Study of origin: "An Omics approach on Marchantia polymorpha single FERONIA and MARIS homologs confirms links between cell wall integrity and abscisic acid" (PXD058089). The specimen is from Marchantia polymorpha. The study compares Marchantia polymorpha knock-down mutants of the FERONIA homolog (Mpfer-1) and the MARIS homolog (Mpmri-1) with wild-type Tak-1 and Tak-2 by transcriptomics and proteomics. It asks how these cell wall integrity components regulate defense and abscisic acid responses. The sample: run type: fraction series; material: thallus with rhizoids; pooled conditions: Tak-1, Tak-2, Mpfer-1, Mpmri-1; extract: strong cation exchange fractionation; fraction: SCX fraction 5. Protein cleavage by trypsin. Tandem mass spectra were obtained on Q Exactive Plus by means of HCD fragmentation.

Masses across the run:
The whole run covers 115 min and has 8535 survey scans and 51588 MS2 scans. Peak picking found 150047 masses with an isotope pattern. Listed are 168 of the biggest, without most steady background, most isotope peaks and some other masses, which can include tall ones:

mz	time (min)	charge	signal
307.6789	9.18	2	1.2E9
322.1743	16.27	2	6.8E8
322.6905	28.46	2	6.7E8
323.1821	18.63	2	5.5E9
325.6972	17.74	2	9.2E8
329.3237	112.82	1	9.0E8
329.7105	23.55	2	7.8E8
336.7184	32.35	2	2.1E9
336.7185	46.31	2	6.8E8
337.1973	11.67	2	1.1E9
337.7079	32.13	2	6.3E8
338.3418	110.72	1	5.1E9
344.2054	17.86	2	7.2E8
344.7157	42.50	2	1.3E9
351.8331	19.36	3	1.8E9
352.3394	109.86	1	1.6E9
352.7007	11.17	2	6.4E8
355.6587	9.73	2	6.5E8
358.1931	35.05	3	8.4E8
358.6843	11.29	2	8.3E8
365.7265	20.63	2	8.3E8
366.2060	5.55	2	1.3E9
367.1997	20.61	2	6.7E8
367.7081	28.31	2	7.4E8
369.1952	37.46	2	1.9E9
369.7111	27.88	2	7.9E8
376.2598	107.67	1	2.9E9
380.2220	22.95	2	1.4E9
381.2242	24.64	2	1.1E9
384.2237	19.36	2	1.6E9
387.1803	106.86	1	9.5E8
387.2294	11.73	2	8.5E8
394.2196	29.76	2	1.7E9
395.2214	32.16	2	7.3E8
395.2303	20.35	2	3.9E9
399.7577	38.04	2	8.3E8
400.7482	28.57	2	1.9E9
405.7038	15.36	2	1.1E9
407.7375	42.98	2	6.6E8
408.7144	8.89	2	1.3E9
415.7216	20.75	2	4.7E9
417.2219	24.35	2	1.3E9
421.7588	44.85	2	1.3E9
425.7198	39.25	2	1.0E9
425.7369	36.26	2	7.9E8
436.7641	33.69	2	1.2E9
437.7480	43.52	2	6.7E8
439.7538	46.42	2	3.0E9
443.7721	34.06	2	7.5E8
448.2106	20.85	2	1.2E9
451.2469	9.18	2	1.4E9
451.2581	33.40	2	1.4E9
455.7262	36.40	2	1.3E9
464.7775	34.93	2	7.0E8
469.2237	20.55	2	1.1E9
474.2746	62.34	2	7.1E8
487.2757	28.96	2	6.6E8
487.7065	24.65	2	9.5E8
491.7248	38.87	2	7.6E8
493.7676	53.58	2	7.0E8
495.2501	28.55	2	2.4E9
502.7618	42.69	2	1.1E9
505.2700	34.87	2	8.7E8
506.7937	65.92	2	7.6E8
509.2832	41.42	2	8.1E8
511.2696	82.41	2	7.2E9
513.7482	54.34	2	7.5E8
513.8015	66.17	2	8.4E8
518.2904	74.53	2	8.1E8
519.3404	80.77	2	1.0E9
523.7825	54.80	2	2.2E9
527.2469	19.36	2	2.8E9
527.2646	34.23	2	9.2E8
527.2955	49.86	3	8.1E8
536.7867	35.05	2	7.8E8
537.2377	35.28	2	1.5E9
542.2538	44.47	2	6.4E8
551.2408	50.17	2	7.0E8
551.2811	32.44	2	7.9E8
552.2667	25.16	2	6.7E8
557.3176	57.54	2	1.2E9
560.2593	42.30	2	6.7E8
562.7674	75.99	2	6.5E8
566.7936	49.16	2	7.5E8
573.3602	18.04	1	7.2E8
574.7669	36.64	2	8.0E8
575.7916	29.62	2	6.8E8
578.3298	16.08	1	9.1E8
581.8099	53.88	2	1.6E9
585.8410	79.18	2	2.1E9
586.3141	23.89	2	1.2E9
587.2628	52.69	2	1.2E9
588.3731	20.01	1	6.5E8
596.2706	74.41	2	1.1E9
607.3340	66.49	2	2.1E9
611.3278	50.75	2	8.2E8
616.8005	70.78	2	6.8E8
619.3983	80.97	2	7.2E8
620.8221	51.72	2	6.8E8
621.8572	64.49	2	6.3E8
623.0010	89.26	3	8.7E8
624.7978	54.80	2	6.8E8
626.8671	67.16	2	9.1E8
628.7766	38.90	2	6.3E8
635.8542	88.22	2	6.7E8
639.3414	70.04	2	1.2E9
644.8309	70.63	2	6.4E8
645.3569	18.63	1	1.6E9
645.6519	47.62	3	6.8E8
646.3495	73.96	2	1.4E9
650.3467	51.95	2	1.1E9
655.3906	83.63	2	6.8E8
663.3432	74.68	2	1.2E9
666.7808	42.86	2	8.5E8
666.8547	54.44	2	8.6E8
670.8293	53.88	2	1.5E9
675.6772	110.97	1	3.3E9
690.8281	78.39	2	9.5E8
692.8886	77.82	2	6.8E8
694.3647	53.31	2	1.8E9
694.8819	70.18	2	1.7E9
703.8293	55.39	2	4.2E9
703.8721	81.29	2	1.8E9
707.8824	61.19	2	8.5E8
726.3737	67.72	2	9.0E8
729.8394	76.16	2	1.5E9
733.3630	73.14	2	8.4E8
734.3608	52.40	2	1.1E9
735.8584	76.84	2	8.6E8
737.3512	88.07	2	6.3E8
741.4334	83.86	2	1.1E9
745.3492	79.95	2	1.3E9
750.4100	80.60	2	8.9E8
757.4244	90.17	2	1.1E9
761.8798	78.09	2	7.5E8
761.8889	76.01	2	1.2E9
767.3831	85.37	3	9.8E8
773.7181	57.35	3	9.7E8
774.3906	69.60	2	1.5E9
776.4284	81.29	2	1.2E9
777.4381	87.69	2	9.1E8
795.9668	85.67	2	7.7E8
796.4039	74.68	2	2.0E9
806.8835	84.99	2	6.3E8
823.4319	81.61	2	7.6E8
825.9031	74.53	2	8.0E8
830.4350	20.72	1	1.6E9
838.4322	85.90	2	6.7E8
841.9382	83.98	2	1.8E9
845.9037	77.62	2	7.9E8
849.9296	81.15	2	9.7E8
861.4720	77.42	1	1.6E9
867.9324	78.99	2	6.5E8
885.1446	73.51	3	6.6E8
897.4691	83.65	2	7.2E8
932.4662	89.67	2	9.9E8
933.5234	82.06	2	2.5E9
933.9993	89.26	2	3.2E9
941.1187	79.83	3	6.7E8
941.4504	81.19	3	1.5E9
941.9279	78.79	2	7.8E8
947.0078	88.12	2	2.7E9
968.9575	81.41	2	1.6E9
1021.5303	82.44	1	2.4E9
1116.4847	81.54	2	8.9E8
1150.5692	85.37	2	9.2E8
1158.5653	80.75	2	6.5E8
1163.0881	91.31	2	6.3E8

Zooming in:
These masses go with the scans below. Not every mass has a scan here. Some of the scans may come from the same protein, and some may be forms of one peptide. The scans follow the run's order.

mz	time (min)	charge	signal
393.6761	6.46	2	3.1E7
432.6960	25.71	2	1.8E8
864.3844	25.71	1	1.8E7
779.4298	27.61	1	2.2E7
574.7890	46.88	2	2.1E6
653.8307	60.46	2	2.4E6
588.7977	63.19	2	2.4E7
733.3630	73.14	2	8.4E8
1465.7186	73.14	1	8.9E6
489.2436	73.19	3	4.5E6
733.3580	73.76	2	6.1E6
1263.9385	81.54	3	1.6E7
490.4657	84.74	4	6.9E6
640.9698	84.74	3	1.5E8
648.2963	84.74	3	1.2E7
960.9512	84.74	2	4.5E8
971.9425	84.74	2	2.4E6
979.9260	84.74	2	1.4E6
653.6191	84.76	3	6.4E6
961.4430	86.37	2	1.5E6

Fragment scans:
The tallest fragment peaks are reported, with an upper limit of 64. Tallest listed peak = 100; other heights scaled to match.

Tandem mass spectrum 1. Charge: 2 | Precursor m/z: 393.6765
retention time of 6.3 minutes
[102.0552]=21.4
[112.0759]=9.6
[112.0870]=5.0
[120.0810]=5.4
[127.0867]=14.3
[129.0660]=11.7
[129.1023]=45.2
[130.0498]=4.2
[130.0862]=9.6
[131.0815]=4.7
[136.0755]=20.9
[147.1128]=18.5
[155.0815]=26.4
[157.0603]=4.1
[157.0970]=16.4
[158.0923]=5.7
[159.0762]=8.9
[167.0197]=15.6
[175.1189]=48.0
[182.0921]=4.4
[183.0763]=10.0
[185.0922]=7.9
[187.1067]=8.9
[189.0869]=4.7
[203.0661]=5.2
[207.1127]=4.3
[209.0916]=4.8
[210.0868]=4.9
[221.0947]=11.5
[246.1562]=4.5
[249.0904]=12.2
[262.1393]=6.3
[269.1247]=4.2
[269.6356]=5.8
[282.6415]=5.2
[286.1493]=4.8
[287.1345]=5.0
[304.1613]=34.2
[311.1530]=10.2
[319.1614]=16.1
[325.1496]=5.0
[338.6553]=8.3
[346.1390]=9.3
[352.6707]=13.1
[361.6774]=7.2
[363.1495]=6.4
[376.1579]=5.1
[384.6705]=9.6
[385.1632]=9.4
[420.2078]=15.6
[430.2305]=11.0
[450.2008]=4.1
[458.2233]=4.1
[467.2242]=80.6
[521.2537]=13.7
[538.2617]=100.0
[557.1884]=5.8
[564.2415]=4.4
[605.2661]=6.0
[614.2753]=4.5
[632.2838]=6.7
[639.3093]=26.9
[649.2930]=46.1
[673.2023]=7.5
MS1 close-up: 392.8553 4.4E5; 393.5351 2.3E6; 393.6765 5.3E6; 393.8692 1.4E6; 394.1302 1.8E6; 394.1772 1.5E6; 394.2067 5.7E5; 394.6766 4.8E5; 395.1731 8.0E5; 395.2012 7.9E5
Call: no peptide assigned

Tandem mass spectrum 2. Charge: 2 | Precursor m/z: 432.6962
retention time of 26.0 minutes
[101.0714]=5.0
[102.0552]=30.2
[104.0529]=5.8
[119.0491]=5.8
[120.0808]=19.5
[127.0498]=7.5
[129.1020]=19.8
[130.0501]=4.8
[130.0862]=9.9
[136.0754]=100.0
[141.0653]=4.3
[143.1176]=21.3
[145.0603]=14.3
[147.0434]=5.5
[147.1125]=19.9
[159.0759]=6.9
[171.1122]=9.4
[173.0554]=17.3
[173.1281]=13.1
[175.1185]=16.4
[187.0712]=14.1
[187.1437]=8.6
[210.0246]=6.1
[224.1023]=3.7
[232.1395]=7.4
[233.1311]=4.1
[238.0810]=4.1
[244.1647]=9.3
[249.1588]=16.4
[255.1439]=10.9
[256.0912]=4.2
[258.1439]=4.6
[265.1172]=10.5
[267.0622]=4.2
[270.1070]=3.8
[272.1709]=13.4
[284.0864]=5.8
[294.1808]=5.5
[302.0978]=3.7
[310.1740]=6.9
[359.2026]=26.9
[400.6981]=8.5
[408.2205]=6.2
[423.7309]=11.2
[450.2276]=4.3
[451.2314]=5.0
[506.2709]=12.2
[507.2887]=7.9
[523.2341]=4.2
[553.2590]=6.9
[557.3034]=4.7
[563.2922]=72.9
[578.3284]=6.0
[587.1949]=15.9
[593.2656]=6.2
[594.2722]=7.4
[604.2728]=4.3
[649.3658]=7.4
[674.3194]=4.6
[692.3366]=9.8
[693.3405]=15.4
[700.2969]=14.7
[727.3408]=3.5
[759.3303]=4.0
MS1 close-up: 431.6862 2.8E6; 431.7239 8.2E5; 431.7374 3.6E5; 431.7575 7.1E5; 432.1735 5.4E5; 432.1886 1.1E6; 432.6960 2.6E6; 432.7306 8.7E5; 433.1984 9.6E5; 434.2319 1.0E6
Call: DGEGFSPR (99%)
From: RRM domain-containing protein (AXG93_4225s1560, A0A176WTC8)
Ions assigned: y1 175.1185, y2 272.1709, y3 359.2026, y4 506.2709, y5 563.2922, y6 692.3366, b2 173.0554, b3 302.0978, y2-NH3 255.1439, y6-H2O 674.3194, b3-H2O 284.0864, a2 145.0603, imm E 102.0552, imm F 120.0808

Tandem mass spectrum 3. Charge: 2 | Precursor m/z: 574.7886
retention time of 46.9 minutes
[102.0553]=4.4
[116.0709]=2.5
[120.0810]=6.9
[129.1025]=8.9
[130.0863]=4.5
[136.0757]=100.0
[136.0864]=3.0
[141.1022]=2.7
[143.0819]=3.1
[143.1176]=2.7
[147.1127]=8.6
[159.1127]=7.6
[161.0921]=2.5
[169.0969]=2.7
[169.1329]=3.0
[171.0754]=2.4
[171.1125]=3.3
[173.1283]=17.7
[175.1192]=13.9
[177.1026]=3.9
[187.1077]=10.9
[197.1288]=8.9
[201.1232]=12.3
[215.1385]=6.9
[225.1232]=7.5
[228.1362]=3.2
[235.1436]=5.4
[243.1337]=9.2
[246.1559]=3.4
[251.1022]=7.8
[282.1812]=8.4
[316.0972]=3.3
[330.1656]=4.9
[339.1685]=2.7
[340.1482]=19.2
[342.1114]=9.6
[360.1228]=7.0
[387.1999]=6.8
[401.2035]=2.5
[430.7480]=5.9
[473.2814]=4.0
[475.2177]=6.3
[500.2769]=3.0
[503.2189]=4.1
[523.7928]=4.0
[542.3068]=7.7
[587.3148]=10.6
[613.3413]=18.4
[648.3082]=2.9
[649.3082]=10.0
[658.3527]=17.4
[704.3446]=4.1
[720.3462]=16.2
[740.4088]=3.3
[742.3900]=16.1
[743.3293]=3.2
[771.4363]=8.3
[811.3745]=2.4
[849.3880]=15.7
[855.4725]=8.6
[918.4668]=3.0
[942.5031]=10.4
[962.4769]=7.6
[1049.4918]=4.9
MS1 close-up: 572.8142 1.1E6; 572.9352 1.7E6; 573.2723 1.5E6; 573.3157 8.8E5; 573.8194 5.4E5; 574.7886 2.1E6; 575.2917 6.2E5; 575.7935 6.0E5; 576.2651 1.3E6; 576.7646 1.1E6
Call: ETM(+15.99)IASLPDR (90%)
From: Glutamyl-tRNA(Gln) amidotransferase subunit C, chloroplastic/mitochondrial (GATC, A0A176VF92)
Ions assigned: y1 175.1192, y3 387.1999, y5 587.3148, y6 658.3527, y7 771.4363, y8 918.4668, b3-H2O 360.1228, a1 102.0553

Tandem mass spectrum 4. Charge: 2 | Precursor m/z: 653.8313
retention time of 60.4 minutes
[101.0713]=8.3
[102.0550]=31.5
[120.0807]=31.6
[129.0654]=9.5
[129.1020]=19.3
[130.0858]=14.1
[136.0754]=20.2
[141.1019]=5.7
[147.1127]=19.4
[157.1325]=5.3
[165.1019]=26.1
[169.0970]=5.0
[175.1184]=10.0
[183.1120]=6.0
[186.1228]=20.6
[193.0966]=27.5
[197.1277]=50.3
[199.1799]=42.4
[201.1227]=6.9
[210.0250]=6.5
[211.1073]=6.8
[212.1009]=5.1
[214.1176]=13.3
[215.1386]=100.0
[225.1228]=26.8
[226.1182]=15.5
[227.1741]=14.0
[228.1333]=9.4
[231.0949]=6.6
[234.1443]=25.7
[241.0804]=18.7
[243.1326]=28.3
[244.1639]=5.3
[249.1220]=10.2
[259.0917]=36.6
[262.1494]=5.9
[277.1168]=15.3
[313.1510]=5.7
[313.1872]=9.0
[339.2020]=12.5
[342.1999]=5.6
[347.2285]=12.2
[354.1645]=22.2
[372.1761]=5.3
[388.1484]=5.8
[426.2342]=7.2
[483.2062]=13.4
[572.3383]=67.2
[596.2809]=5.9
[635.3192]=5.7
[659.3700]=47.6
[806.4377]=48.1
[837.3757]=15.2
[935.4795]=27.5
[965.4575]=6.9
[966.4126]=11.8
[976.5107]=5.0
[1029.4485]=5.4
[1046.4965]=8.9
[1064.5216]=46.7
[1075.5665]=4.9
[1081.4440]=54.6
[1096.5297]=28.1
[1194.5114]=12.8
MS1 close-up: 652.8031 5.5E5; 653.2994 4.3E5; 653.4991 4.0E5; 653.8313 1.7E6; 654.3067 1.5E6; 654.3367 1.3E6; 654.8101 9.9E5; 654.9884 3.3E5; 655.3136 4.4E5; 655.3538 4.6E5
Call: EIEEFSPQISK (99%)
From: Glutamyl-tRNA(Gln) amidotransferase subunit C, chloroplastic/mitochondrial (GATC, A0A176VF92)
Ions assigned: y1 147.1127, y2 234.1443, y3 347.2285, y5 572.3383, y6 659.3700, y7 806.4377, y8 935.4795, y9 1064.5216, b2 243.1326, b3 372.1761, y1-H2O 129.1020, y1-NH3 130.0858, b2-H2O 225.1228, b3-H2O 354.1645, b4-H2O 483.2062, a1 102.0550, a2 215.1386, int(IS-H2O) 183.1120, int(IS) 201.1227, int(PQ) 226.1182, int(EE-CO) 231.0949, int(EE-H2O) 241.0804, int(EF-CO) 249.1220, int(EE) 259.0917, int(EF) 277.1168, int(SPQ) 313.1510, int(PQI) 339.2020, int(SPQI) 426.2342, imm Q 101.0713, imm F 120.0807

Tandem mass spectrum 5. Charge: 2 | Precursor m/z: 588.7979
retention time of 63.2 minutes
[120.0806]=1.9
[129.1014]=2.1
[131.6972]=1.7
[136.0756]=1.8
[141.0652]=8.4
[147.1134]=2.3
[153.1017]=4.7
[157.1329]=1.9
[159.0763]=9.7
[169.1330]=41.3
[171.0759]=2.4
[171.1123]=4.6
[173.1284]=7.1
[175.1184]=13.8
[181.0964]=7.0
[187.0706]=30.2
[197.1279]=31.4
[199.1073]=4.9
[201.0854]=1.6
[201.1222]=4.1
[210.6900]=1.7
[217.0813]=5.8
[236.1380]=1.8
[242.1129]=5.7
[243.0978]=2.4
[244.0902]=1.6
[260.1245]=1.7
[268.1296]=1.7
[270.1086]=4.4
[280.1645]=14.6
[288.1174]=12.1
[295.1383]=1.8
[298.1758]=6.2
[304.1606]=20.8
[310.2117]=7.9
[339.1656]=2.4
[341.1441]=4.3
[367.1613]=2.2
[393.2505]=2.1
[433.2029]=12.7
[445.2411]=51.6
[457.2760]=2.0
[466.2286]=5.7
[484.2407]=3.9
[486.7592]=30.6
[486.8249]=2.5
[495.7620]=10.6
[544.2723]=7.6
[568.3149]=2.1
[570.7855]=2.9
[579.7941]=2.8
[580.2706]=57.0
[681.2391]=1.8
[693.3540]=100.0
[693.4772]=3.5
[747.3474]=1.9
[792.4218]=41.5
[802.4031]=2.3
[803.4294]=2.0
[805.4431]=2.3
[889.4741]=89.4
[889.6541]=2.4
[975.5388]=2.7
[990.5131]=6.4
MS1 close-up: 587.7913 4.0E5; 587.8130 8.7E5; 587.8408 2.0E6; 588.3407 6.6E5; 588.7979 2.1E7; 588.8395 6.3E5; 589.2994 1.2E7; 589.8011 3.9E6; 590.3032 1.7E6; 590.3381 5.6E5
Call: ADTPVIFEER (99%)
From: Glutamyl-tRNA(Gln) amidotransferase subunit C, chloroplastic/mitochondrial (GATC, A0A176VF92)
Ions assigned: y1 175.1184, y2 304.1606, y3 433.2029, y4 580.2706, y5 693.3540, y6 792.4218, y7 889.4741, y7++ 445.2411, y8 990.5131, y8++ 495.7620, b2 187.0706, b3 288.1174, b5 484.2407, y8-H2O++ 486.7592, y9-H2O++ 544.2723, b3-H2O 270.1086, b4-H2O 367.1613, b5-H2O 466.2286, a2 159.0763, a3 260.1245, parent-H2O++ 579.7941, int(PV-CO) 169.1330, int(TP-CO) 171.1123, int(TP-H2O) 181.0964, int(PV) 197.1279, int(TP) 199.1073, int(DT) 217.0813, int(TPV-H2O) 280.1645, int(TPV) 298.1758, int(PVI) 310.2117, int(PVIF) 457.2760, imm F 120.0806

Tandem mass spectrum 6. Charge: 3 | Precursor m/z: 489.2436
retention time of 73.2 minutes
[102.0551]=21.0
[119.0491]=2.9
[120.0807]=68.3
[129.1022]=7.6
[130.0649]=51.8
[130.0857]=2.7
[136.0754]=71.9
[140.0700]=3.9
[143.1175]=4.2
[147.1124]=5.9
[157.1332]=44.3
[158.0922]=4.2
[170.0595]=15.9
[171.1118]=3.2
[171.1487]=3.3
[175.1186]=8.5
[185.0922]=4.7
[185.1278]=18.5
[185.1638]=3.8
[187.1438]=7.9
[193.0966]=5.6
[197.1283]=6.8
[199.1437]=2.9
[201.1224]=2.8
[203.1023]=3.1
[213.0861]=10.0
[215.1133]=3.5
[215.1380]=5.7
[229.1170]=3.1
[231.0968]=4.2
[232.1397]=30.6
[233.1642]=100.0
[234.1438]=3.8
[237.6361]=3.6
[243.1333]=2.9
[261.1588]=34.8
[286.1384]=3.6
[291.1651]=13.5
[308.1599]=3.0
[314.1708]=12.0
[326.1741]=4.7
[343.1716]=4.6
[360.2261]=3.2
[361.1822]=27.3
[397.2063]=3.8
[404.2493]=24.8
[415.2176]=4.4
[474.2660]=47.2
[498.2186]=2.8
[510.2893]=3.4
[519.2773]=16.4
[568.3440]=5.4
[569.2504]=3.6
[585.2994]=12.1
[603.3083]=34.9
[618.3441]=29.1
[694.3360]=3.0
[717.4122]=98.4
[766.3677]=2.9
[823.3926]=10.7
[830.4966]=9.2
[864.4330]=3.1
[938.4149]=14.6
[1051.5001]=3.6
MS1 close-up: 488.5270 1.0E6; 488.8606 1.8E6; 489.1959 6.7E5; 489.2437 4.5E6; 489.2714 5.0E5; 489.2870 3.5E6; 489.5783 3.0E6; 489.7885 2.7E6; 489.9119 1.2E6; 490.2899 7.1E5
Call: AIETLDGYELEGR (99%)
From: RRM domain-containing protein (AXG93_4225s1560, A0A176WTC8)
Ions assigned: y1 175.1186, y2 232.1397, y3 361.1822, y4 474.2660, y4++ 237.6361, y5 603.3083, y6 766.3677, y7 823.3926, y8 938.4149, y9 1051.5001, b2 185.1278, b3 314.1708, b4 415.2176, y1-NH3 158.0922, y2-NH3 215.1133, y3-H2O 343.1716, y5-H2O 585.2994, b4-H2O 397.2063, b5-H2O 510.2893, a2 157.1332, int(LDG) 286.1384, imm E 102.0551, imm Y 136.0754

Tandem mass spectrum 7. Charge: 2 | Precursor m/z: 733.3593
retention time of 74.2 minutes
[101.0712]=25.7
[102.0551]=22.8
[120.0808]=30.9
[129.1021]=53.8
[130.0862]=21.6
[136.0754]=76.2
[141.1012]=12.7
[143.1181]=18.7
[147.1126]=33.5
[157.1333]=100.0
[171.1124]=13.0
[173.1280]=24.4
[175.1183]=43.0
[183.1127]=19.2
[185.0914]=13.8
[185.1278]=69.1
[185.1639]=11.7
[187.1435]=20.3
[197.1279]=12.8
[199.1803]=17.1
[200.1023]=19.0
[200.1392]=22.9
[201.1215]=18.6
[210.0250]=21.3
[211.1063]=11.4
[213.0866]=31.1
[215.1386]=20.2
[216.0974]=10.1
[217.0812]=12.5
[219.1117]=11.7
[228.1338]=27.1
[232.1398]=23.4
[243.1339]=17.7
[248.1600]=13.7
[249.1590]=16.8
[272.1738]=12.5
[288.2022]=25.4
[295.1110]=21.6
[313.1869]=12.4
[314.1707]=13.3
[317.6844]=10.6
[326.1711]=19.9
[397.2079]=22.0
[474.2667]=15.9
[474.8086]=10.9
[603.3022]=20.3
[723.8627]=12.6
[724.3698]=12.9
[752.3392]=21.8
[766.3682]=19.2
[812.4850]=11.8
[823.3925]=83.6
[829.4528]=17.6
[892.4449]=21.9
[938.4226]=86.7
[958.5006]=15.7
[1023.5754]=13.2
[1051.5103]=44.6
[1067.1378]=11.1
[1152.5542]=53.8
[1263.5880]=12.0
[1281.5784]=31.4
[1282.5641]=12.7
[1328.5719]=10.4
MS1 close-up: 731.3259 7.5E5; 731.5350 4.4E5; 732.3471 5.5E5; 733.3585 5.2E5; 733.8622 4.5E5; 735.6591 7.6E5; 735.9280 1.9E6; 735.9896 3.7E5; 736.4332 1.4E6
Same neutral mass as scan 6, at another charge. Recurring here: scan 6's y1, y2, y4, y5, y6, y7, y8 and y9.
Call: AIETLDGYELEGR (99%)
From: RRM domain-containing protein (AXG93_4225s1560, A0A176WTC8)
Ions assigned: y1 175.1183, y2 232.1398, y4 474.2667, y5 603.3022, y6 766.3682, y7 823.3925, y8 938.4226, y9 1051.5103, y10 1152.5542, y11 1281.5784, b2 185.1278, b3 314.1707, y11-H2O 1263.5880, b4-H2O 397.2079, a2 157.1333, int(TL-CO) 187.1435, int(TL-H2O) 197.1279, int(TL) 215.1386, int(IE) 243.1339, imm E 102.0551, imm Y 136.0754

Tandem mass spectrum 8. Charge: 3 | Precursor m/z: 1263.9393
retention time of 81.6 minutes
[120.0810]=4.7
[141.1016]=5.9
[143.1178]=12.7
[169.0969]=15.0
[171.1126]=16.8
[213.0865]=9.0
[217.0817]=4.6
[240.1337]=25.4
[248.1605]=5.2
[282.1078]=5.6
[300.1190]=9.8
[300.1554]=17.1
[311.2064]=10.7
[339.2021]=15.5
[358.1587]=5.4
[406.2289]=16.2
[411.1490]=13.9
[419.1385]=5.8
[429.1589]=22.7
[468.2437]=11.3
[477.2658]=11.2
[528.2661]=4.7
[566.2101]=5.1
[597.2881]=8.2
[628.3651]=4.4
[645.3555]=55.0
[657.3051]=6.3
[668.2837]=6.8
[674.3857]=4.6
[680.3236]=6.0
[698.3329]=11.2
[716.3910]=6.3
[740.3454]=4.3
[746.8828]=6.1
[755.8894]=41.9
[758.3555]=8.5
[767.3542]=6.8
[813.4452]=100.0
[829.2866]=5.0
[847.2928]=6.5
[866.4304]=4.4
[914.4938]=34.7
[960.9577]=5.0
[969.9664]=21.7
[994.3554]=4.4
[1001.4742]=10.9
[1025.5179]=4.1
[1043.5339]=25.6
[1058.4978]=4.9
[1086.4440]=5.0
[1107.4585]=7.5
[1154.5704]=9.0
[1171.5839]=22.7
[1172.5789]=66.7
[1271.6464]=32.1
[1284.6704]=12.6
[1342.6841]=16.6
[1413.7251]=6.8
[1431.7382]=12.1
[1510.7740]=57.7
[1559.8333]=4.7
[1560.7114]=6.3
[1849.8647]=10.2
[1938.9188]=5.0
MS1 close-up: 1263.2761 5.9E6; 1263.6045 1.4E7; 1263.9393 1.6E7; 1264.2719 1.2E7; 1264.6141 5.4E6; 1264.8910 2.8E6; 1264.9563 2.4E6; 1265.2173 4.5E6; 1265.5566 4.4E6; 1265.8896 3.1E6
Call: AVELDETKDGILFSDDTPDSEPAAVEETPAPAAGTTK with an M+2 precursor (99%)
From: RRM domain-containing protein (AXG93_4225s1560, A0A176WTC8)
Ions assigned: y2 248.1605, y4 406.2289, y5 477.2658, y7 645.3555, y8 716.3910, y9 813.4452, y10 914.4938, y11 1043.5339, y12 1172.5789, y13 1271.6464, y14 1342.6841, y15 1413.7251, y16 1510.7740, y16++ 755.8894, y20 1938.9188, y20++ 969.9664, b2 171.1126, b3 300.1554, b5 528.2661, b6 657.3051, b7 758.3555, b9 1001.4742, b10 1058.4978, b11 1171.5839, b12 1284.6704, b13 1431.7382, b17 1849.8647, y11-H2O 1025.5179, y16-H2O++ 746.8828, y20-H2O++ 960.9577, b7-H2O 740.3454, a2 143.1178, int(PA-CO) 141.1016, int(PA) 169.0969, int(PD) 213.0865, int(DT) 217.0817, int(PAA) 240.1337, int(PDS-H2O) 282.1078, int(PDS) 300.1190, int(PAAV) 339.2021, int(ELD) 358.1587, int(SDDT) 419.1385, int(DDTP) 429.1589, int(PAAVE) 468.2437, int(PAAVEE) 597.2881, imm F 120.0810

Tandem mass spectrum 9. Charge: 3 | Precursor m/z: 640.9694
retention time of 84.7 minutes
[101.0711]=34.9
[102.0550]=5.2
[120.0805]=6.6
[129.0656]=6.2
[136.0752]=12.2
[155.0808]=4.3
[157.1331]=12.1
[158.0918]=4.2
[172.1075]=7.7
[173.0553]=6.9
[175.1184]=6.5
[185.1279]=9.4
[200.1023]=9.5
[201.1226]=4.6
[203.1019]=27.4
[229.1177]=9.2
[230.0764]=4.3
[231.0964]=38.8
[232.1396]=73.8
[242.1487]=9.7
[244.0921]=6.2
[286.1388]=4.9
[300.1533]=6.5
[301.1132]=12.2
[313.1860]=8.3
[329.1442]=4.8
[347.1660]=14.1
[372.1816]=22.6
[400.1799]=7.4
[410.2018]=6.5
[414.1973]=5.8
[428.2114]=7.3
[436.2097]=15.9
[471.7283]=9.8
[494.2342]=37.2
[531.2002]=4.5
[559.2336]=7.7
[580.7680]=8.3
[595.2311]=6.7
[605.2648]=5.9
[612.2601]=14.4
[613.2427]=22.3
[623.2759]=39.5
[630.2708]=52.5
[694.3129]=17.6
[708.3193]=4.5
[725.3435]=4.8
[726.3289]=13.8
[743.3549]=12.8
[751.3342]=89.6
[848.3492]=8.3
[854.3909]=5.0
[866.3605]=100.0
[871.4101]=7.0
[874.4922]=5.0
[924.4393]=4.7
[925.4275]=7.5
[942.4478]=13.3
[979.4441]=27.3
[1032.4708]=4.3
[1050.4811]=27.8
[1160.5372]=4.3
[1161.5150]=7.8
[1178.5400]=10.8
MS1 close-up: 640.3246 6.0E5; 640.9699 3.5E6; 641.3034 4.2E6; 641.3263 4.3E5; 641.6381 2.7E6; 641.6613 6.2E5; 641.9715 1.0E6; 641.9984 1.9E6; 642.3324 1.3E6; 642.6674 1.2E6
Call: TEVDNAIQALDGAEFDGR (99%)
From: RRM domain-containing protein (AXG93_4225s1560, A0A176WTC8)
Ions assigned: y1 175.1184, y2 232.1396, y3 347.1660, y4 494.2342, y5 623.2759, y6 694.3129, y7 751.3342, y8 866.3605, y9 979.4441, y10 1050.4811, y11 1178.5400, b2 231.0964, b5 559.2336, b6 630.2708, b7 743.3549, b8 871.4101, b9 942.4478, y1-NH3 158.0918, y5-H2O 605.2648, y8-H2O 848.3492, y10-H2O 1032.4708, y11-H2O 1160.5372, y11-NH3 1161.5150, y11-H2O++ 580.7680, b6-H2O 612.2601, b6-NH3 613.2427, b7-H2O 725.3435, b7-NH3 726.3289, b8-NH3 854.3909, b9-H2O 924.4393, b9-NH3 925.4275, a2 203.1019, int(GA) 129.0656, int(AI-CO) 157.1331, int(QA-CO) 172.1075, int(DG) 173.0553, int(AI) 185.1279, int(QA) 200.1023, int(EV-CO) 201.1226, int(EV) 229.1177, int(DN) 230.0764, int(IQ) 242.1487, int(DGA) 244.0921, int(LDG) 286.1388, int(ALD) 300.1533, int(DNA) 301.1132, int(AIQ) 313.1860, int(VDN) 329.1442, int(VDNA) 400.1799, int(DNAI) 414.1973, int(QALD) 428.2114, imm Q 101.0711, imm E 102.0550, imm F 120.0805

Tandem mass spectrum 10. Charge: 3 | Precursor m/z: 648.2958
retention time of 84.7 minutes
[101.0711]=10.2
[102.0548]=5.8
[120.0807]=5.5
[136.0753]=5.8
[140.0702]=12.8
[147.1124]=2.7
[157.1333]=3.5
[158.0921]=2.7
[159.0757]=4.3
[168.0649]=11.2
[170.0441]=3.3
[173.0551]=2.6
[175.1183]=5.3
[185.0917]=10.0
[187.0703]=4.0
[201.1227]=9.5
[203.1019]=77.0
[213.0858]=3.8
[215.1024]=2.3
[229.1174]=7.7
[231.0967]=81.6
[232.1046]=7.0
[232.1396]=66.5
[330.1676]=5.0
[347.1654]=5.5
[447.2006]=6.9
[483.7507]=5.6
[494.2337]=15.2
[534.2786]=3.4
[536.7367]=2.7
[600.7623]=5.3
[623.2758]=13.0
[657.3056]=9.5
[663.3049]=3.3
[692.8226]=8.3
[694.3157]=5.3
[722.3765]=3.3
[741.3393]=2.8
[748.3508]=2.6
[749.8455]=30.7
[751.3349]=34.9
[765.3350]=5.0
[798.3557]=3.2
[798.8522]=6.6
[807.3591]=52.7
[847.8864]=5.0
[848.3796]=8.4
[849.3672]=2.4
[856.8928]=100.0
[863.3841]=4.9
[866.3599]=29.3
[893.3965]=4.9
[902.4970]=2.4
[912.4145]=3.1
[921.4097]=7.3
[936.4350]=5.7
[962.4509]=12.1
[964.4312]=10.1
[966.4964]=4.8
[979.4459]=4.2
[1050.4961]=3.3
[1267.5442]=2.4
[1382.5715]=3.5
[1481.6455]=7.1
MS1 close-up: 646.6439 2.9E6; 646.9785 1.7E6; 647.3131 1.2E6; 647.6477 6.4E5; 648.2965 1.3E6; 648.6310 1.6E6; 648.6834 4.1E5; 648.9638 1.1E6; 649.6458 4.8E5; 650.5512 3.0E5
Call: unidentified

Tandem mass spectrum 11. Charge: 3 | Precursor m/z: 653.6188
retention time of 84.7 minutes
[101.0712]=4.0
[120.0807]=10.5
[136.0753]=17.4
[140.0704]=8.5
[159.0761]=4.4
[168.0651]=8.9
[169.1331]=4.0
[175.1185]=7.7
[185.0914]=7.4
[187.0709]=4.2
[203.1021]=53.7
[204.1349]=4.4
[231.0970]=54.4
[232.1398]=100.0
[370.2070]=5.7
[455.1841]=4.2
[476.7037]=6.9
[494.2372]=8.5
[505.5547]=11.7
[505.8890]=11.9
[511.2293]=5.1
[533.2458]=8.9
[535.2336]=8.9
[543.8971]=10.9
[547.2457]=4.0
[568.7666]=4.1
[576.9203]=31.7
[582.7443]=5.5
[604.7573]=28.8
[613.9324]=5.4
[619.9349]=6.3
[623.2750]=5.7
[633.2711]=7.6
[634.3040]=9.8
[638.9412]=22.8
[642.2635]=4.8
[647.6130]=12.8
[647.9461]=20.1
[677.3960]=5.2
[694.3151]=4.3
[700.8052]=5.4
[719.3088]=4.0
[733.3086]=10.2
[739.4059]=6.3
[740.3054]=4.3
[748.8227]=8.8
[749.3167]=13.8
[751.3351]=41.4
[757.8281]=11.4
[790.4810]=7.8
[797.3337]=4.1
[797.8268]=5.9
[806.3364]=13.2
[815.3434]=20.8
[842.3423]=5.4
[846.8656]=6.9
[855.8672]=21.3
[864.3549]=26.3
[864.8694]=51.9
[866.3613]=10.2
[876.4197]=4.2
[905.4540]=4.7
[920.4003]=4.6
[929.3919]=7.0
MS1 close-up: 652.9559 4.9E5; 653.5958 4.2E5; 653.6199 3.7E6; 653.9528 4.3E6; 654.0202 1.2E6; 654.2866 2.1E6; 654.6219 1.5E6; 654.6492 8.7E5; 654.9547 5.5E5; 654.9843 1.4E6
Compared with scan 9, this peptide measures about 37.95 Da heavier. The peaks in common include that scan's b2, y1, y2, y4, y5, y6 and y7.
Call: TEVDNAIQALDGAEFDGR with a calcium ion in place of two protons (+37.947 Da); the site is not settled (90%)
From: RRM domain-containing protein (AXG93_4225s1560, A0A176WTC8)
Ions assigned: y1 175.1185, y2 232.1398, y4 494.2372, y5 623.2750, y6 694.3151, y7 751.3351, y13++ 700.8052, y14++ 757.8281, y15++ 815.3434, y15+++ 543.8971, y16++ 864.8694, y16+++ 576.9203, y17++ 929.3919, y17+++ 619.9349, b2 231.0970, y14-H2O++ 748.8227, y14-NH3++ 749.3167, y15-H2O++ 806.3364, y16-H2O++ 855.8672, y17-H2O++ 920.4003, a2 203.1021, parent-H2O+++ 647.6130, parent-NH3+++ 647.9461, imm Q 101.0712, imm F 120.0807

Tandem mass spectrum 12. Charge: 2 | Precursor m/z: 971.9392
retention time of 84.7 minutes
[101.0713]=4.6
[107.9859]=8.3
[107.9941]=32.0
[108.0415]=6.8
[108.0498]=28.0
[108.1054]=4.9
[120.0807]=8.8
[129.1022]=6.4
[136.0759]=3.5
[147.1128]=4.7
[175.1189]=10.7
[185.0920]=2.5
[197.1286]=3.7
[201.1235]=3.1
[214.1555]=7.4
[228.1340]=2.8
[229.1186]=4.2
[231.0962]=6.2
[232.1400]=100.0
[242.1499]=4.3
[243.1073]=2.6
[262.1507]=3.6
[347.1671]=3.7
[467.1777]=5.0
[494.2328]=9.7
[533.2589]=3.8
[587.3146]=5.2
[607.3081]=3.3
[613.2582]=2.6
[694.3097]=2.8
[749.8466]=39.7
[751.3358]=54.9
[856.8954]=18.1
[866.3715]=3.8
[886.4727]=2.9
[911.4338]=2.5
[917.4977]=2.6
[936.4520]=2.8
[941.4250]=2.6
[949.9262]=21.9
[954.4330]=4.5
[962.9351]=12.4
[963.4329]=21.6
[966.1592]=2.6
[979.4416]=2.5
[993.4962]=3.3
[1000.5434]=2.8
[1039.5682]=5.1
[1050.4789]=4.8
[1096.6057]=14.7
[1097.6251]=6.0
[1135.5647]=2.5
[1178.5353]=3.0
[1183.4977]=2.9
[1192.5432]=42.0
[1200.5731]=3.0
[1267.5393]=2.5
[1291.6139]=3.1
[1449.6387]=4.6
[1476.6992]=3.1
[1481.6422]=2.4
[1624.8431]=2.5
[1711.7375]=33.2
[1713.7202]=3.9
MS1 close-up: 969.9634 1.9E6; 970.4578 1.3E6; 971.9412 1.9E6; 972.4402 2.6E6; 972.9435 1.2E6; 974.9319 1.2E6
Relative to scan 9, this peptide measures about 21.98 Da heavier. Recurring here: that scan's y3, y4, y6, y7, y8, y9, y10 and y11.
Call: TEVDNAIQALDGAEFDGR + a sodium ion in place of a proton (+21.982 Da) (site open) (90%)
From: RRM domain-containing protein (AXG93_4225s1560, A0A176WTC8)
Ions assigned: y1 175.1189, y2 232.1400, y3 347.1671, y4 494.2328, y6 694.3097, y7 751.3358, y8 866.3715, y9 979.4416, y10 1050.4789, y11 1178.5353, y12 1291.6139, y14 1476.6992, y16++ 856.8954, b2 231.0962, b4 467.1777, b11 1192.5432, b14 1449.6387, b16 1711.7375, parent-H2O++ 962.9351, parent-NH3++ 963.4329, int(EV-CO) 201.1235, int(IQ-CO) 214.1555, int(EV) 229.1186, int(IQ) 242.1499, imm Q 101.0713, imm F 120.0807

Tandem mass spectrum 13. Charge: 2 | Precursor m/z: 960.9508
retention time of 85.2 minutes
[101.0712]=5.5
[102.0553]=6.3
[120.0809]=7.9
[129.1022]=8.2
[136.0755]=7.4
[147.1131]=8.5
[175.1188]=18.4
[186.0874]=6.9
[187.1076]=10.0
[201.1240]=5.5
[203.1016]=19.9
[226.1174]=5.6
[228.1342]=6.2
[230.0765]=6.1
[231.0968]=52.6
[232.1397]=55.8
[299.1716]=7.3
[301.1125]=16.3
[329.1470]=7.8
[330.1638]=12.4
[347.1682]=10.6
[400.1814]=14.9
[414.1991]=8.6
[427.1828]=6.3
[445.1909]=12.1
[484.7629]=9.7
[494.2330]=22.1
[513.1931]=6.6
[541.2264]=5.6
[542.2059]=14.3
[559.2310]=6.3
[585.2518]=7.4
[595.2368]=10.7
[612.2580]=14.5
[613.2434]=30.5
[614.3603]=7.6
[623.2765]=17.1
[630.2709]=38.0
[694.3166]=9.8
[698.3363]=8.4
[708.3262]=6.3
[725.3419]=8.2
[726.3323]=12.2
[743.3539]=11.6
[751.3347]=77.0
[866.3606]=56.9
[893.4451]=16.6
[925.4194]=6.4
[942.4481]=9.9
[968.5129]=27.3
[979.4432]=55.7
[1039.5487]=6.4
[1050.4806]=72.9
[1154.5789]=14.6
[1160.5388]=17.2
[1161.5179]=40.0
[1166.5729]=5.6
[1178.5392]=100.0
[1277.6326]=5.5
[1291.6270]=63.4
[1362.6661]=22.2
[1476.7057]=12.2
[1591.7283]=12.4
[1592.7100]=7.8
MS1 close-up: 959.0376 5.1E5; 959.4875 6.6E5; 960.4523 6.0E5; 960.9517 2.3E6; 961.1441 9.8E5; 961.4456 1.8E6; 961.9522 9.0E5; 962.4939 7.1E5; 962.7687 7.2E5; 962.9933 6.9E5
The same neutral mass as scan 9, at another charge. Recurring here: that scan's y4, y5, y6, y7, y8, y9, y10 and y11.
Call: TEVDNAIQALDGAEFDGR (99%)
From: RRM domain-containing protein (AXG93_4225s1560, A0A176WTC8)
Ions assigned: y1 175.1188, y2 232.1397, y3 347.1682, y4 494.2330, y5 623.2765, y6 694.3166, y7 751.3347, y8 866.3606, y9 979.4432, y10 1050.4806, y11 1178.5392, y12 1291.6270, y13 1362.6661, y14 1476.7057, y15 1591.7283, b2 231.0968, b3 330.1638, b4 445.1909, b5 559.2310, b6 630.2709, b7 743.3539, b9 942.4481, y11-H2O 1160.5388, y11-NH3 1161.5179, b4-H2O 427.1828, b5-H2O 541.2264, b5-NH3 542.2059, b6-H2O 612.2580, b6-NH3 613.2434, b7-H2O 725.3419, b7-NH3 726.3323, b9-NH3 925.4194, a2 203.1016, int(NA) 186.0874, int(DN) 230.0765, int(NAI) 299.1716, int(DNA) 301.1125, int(VDN) 329.1470, int(VDNA) 400.1814, int(DNAI) 414.1991, imm Q 101.0712, imm E 102.0553, imm F 120.0809

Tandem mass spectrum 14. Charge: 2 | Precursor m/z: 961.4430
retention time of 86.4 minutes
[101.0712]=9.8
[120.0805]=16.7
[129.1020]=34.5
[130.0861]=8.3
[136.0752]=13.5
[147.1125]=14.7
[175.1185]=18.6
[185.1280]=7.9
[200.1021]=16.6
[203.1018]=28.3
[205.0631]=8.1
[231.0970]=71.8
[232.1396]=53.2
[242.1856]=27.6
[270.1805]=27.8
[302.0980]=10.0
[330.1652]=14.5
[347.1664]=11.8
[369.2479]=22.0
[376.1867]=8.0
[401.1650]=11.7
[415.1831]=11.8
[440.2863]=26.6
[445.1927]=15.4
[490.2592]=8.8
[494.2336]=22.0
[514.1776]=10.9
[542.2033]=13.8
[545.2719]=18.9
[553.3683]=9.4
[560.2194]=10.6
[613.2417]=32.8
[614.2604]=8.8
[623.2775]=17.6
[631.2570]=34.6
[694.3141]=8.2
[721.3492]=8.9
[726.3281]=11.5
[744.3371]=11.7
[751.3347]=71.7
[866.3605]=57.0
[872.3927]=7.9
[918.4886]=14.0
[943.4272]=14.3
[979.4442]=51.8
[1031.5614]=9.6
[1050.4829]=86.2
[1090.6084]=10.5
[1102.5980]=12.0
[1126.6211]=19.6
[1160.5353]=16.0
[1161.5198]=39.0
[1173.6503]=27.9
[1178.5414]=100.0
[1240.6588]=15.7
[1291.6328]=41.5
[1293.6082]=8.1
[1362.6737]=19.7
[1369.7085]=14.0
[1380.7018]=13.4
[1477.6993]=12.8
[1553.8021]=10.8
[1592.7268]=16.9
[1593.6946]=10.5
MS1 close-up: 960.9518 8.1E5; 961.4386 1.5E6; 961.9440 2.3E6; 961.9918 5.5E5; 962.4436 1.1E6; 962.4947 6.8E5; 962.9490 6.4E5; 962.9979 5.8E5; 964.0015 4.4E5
Compared with scan 13, the neutral mass is about 0.98 Da heavier. Recurring here: that scan's y6, y7, y8, y9, y10, y11, y12 and y13. Moved by the same mass: that scan's b5 to 560.2194, b6 to 631.2570, b7 to 744.3371, b9 to 943.4272, y14 to 1477.6993.
Call: TEVDN(+0.98)AIQALDGAEFDGR (99%)
From: RRM domain-containing protein (AXG93_4225s1560, A0A176WTC8)
Ions assigned: y1 175.1185, y2 232.1396, y3 347.1664, y4 494.2336, y5 623.2775, y6 694.3141, y7 751.3347, y8 866.3605, y9 979.4442, y10 1050.4829, y11 1178.5414, y12 1291.6328, y13 1362.6737, y14 1477.6993, y15 1592.7268, b2 231.0970, b3 330.1652, b4 445.1927, b5 560.2194, b6 631.2570, b7 744.3371, b8 872.3927, b9 943.4272, y11-H2O 1160.5353, y11-NH3 1161.5198, b5-H2O 542.2033, b6-H2O 613.2417, b7-H2O 726.3281, a2 203.1018, int(AI) 185.1280, int(QA) 200.1021, int(DN(+0.98)A) 302.0980, int(VDN(+0.98)A) 401.1650, int(DN(+0.98)AI) 415.1831, imm Q 101.0712, imm F 120.0805

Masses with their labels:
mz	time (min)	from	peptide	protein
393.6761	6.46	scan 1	unknown	-
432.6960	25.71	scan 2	DGEGFSPR	RRM domain-containing protein (A0A176WTC8)
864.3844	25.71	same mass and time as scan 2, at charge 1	DGEGFSPR	RRM domain-containing protein (A0A176WTC8)
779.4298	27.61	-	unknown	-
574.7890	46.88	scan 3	ETM(+15.99)IASLPDR	GATC
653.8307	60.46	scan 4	EIEEFSPQISK	GATC
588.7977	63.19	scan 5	ADTPVIFEER	GATC
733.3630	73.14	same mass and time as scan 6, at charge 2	AIETLDGYELEGR	RRM domain-containing protein (A0A176WTC8)
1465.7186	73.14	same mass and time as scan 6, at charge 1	AIETLDGYELEGR	RRM domain-containing protein (A0A176WTC8)
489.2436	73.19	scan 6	AIETLDGYELEGR	RRM domain-containing protein (A0A176WTC8)
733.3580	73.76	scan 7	AIETLDGYELEGR	RRM domain-containing protein (A0A176WTC8)
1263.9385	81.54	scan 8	AVELDETKDGILFSDDTPDSEPAAVEETPAPAAGTTK with an M+2 precursor	RRM domain-containing protein (A0A176WTC8)
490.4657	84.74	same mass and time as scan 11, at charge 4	TEVDNAIQALDGAEFDGR with a calcium ion in place of two protons (+37.947 Da); the site is not settled	RRM domain-containing protein (A0A176WTC8)
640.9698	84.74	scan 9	TEVDNAIQALDGAEFDGR	RRM domain-containing protein (A0A176WTC8)
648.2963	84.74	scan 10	unknown	-
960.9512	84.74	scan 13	TEVDNAIQALDGAEFDGR	RRM domain-containing protein (A0A176WTC8)
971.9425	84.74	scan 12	TEVDNAIQALDGAEFDGR plus a sodium ion in place of a proton (+21.982 Da), site not determined	RRM domain-containing protein (A0A176WTC8)
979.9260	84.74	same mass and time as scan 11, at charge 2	TEVDNAIQALDGAEFDGR + a calcium ion in place of two protons (+37.947 Da) (site open)	RRM domain-containing protein (A0A176WTC8)
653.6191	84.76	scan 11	TEVDNAIQALDGAEFDGR and a calcium ion in place of two protons (+37.947 Da), position not fixed by the fragments	RRM domain-containing protein (A0A176WTC8)
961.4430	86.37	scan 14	TEVDN(+0.98)AIQALDGAEFDGR	RRM domain-containing protein (A0A176WTC8)

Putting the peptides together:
- Scans 2, 6, 7, 8, 9, 11, 12, 13 and 14: 4 peptides of RRM domain-containing protein (AXG93_4225s1560, A0A176WTC8). These scans cover residues 74-110, 166-178, 204-211 and 272-289 of its 332 residues.
- Scans 3, 4 and 5: 3 peptides of Glutamyl-tRNA(Gln) amidotransferase subunit C, chloroplastic/mitochondrial (GATC, A0A176VF92). These scans cover residues 65-75 and 108-127 of its 143 residues.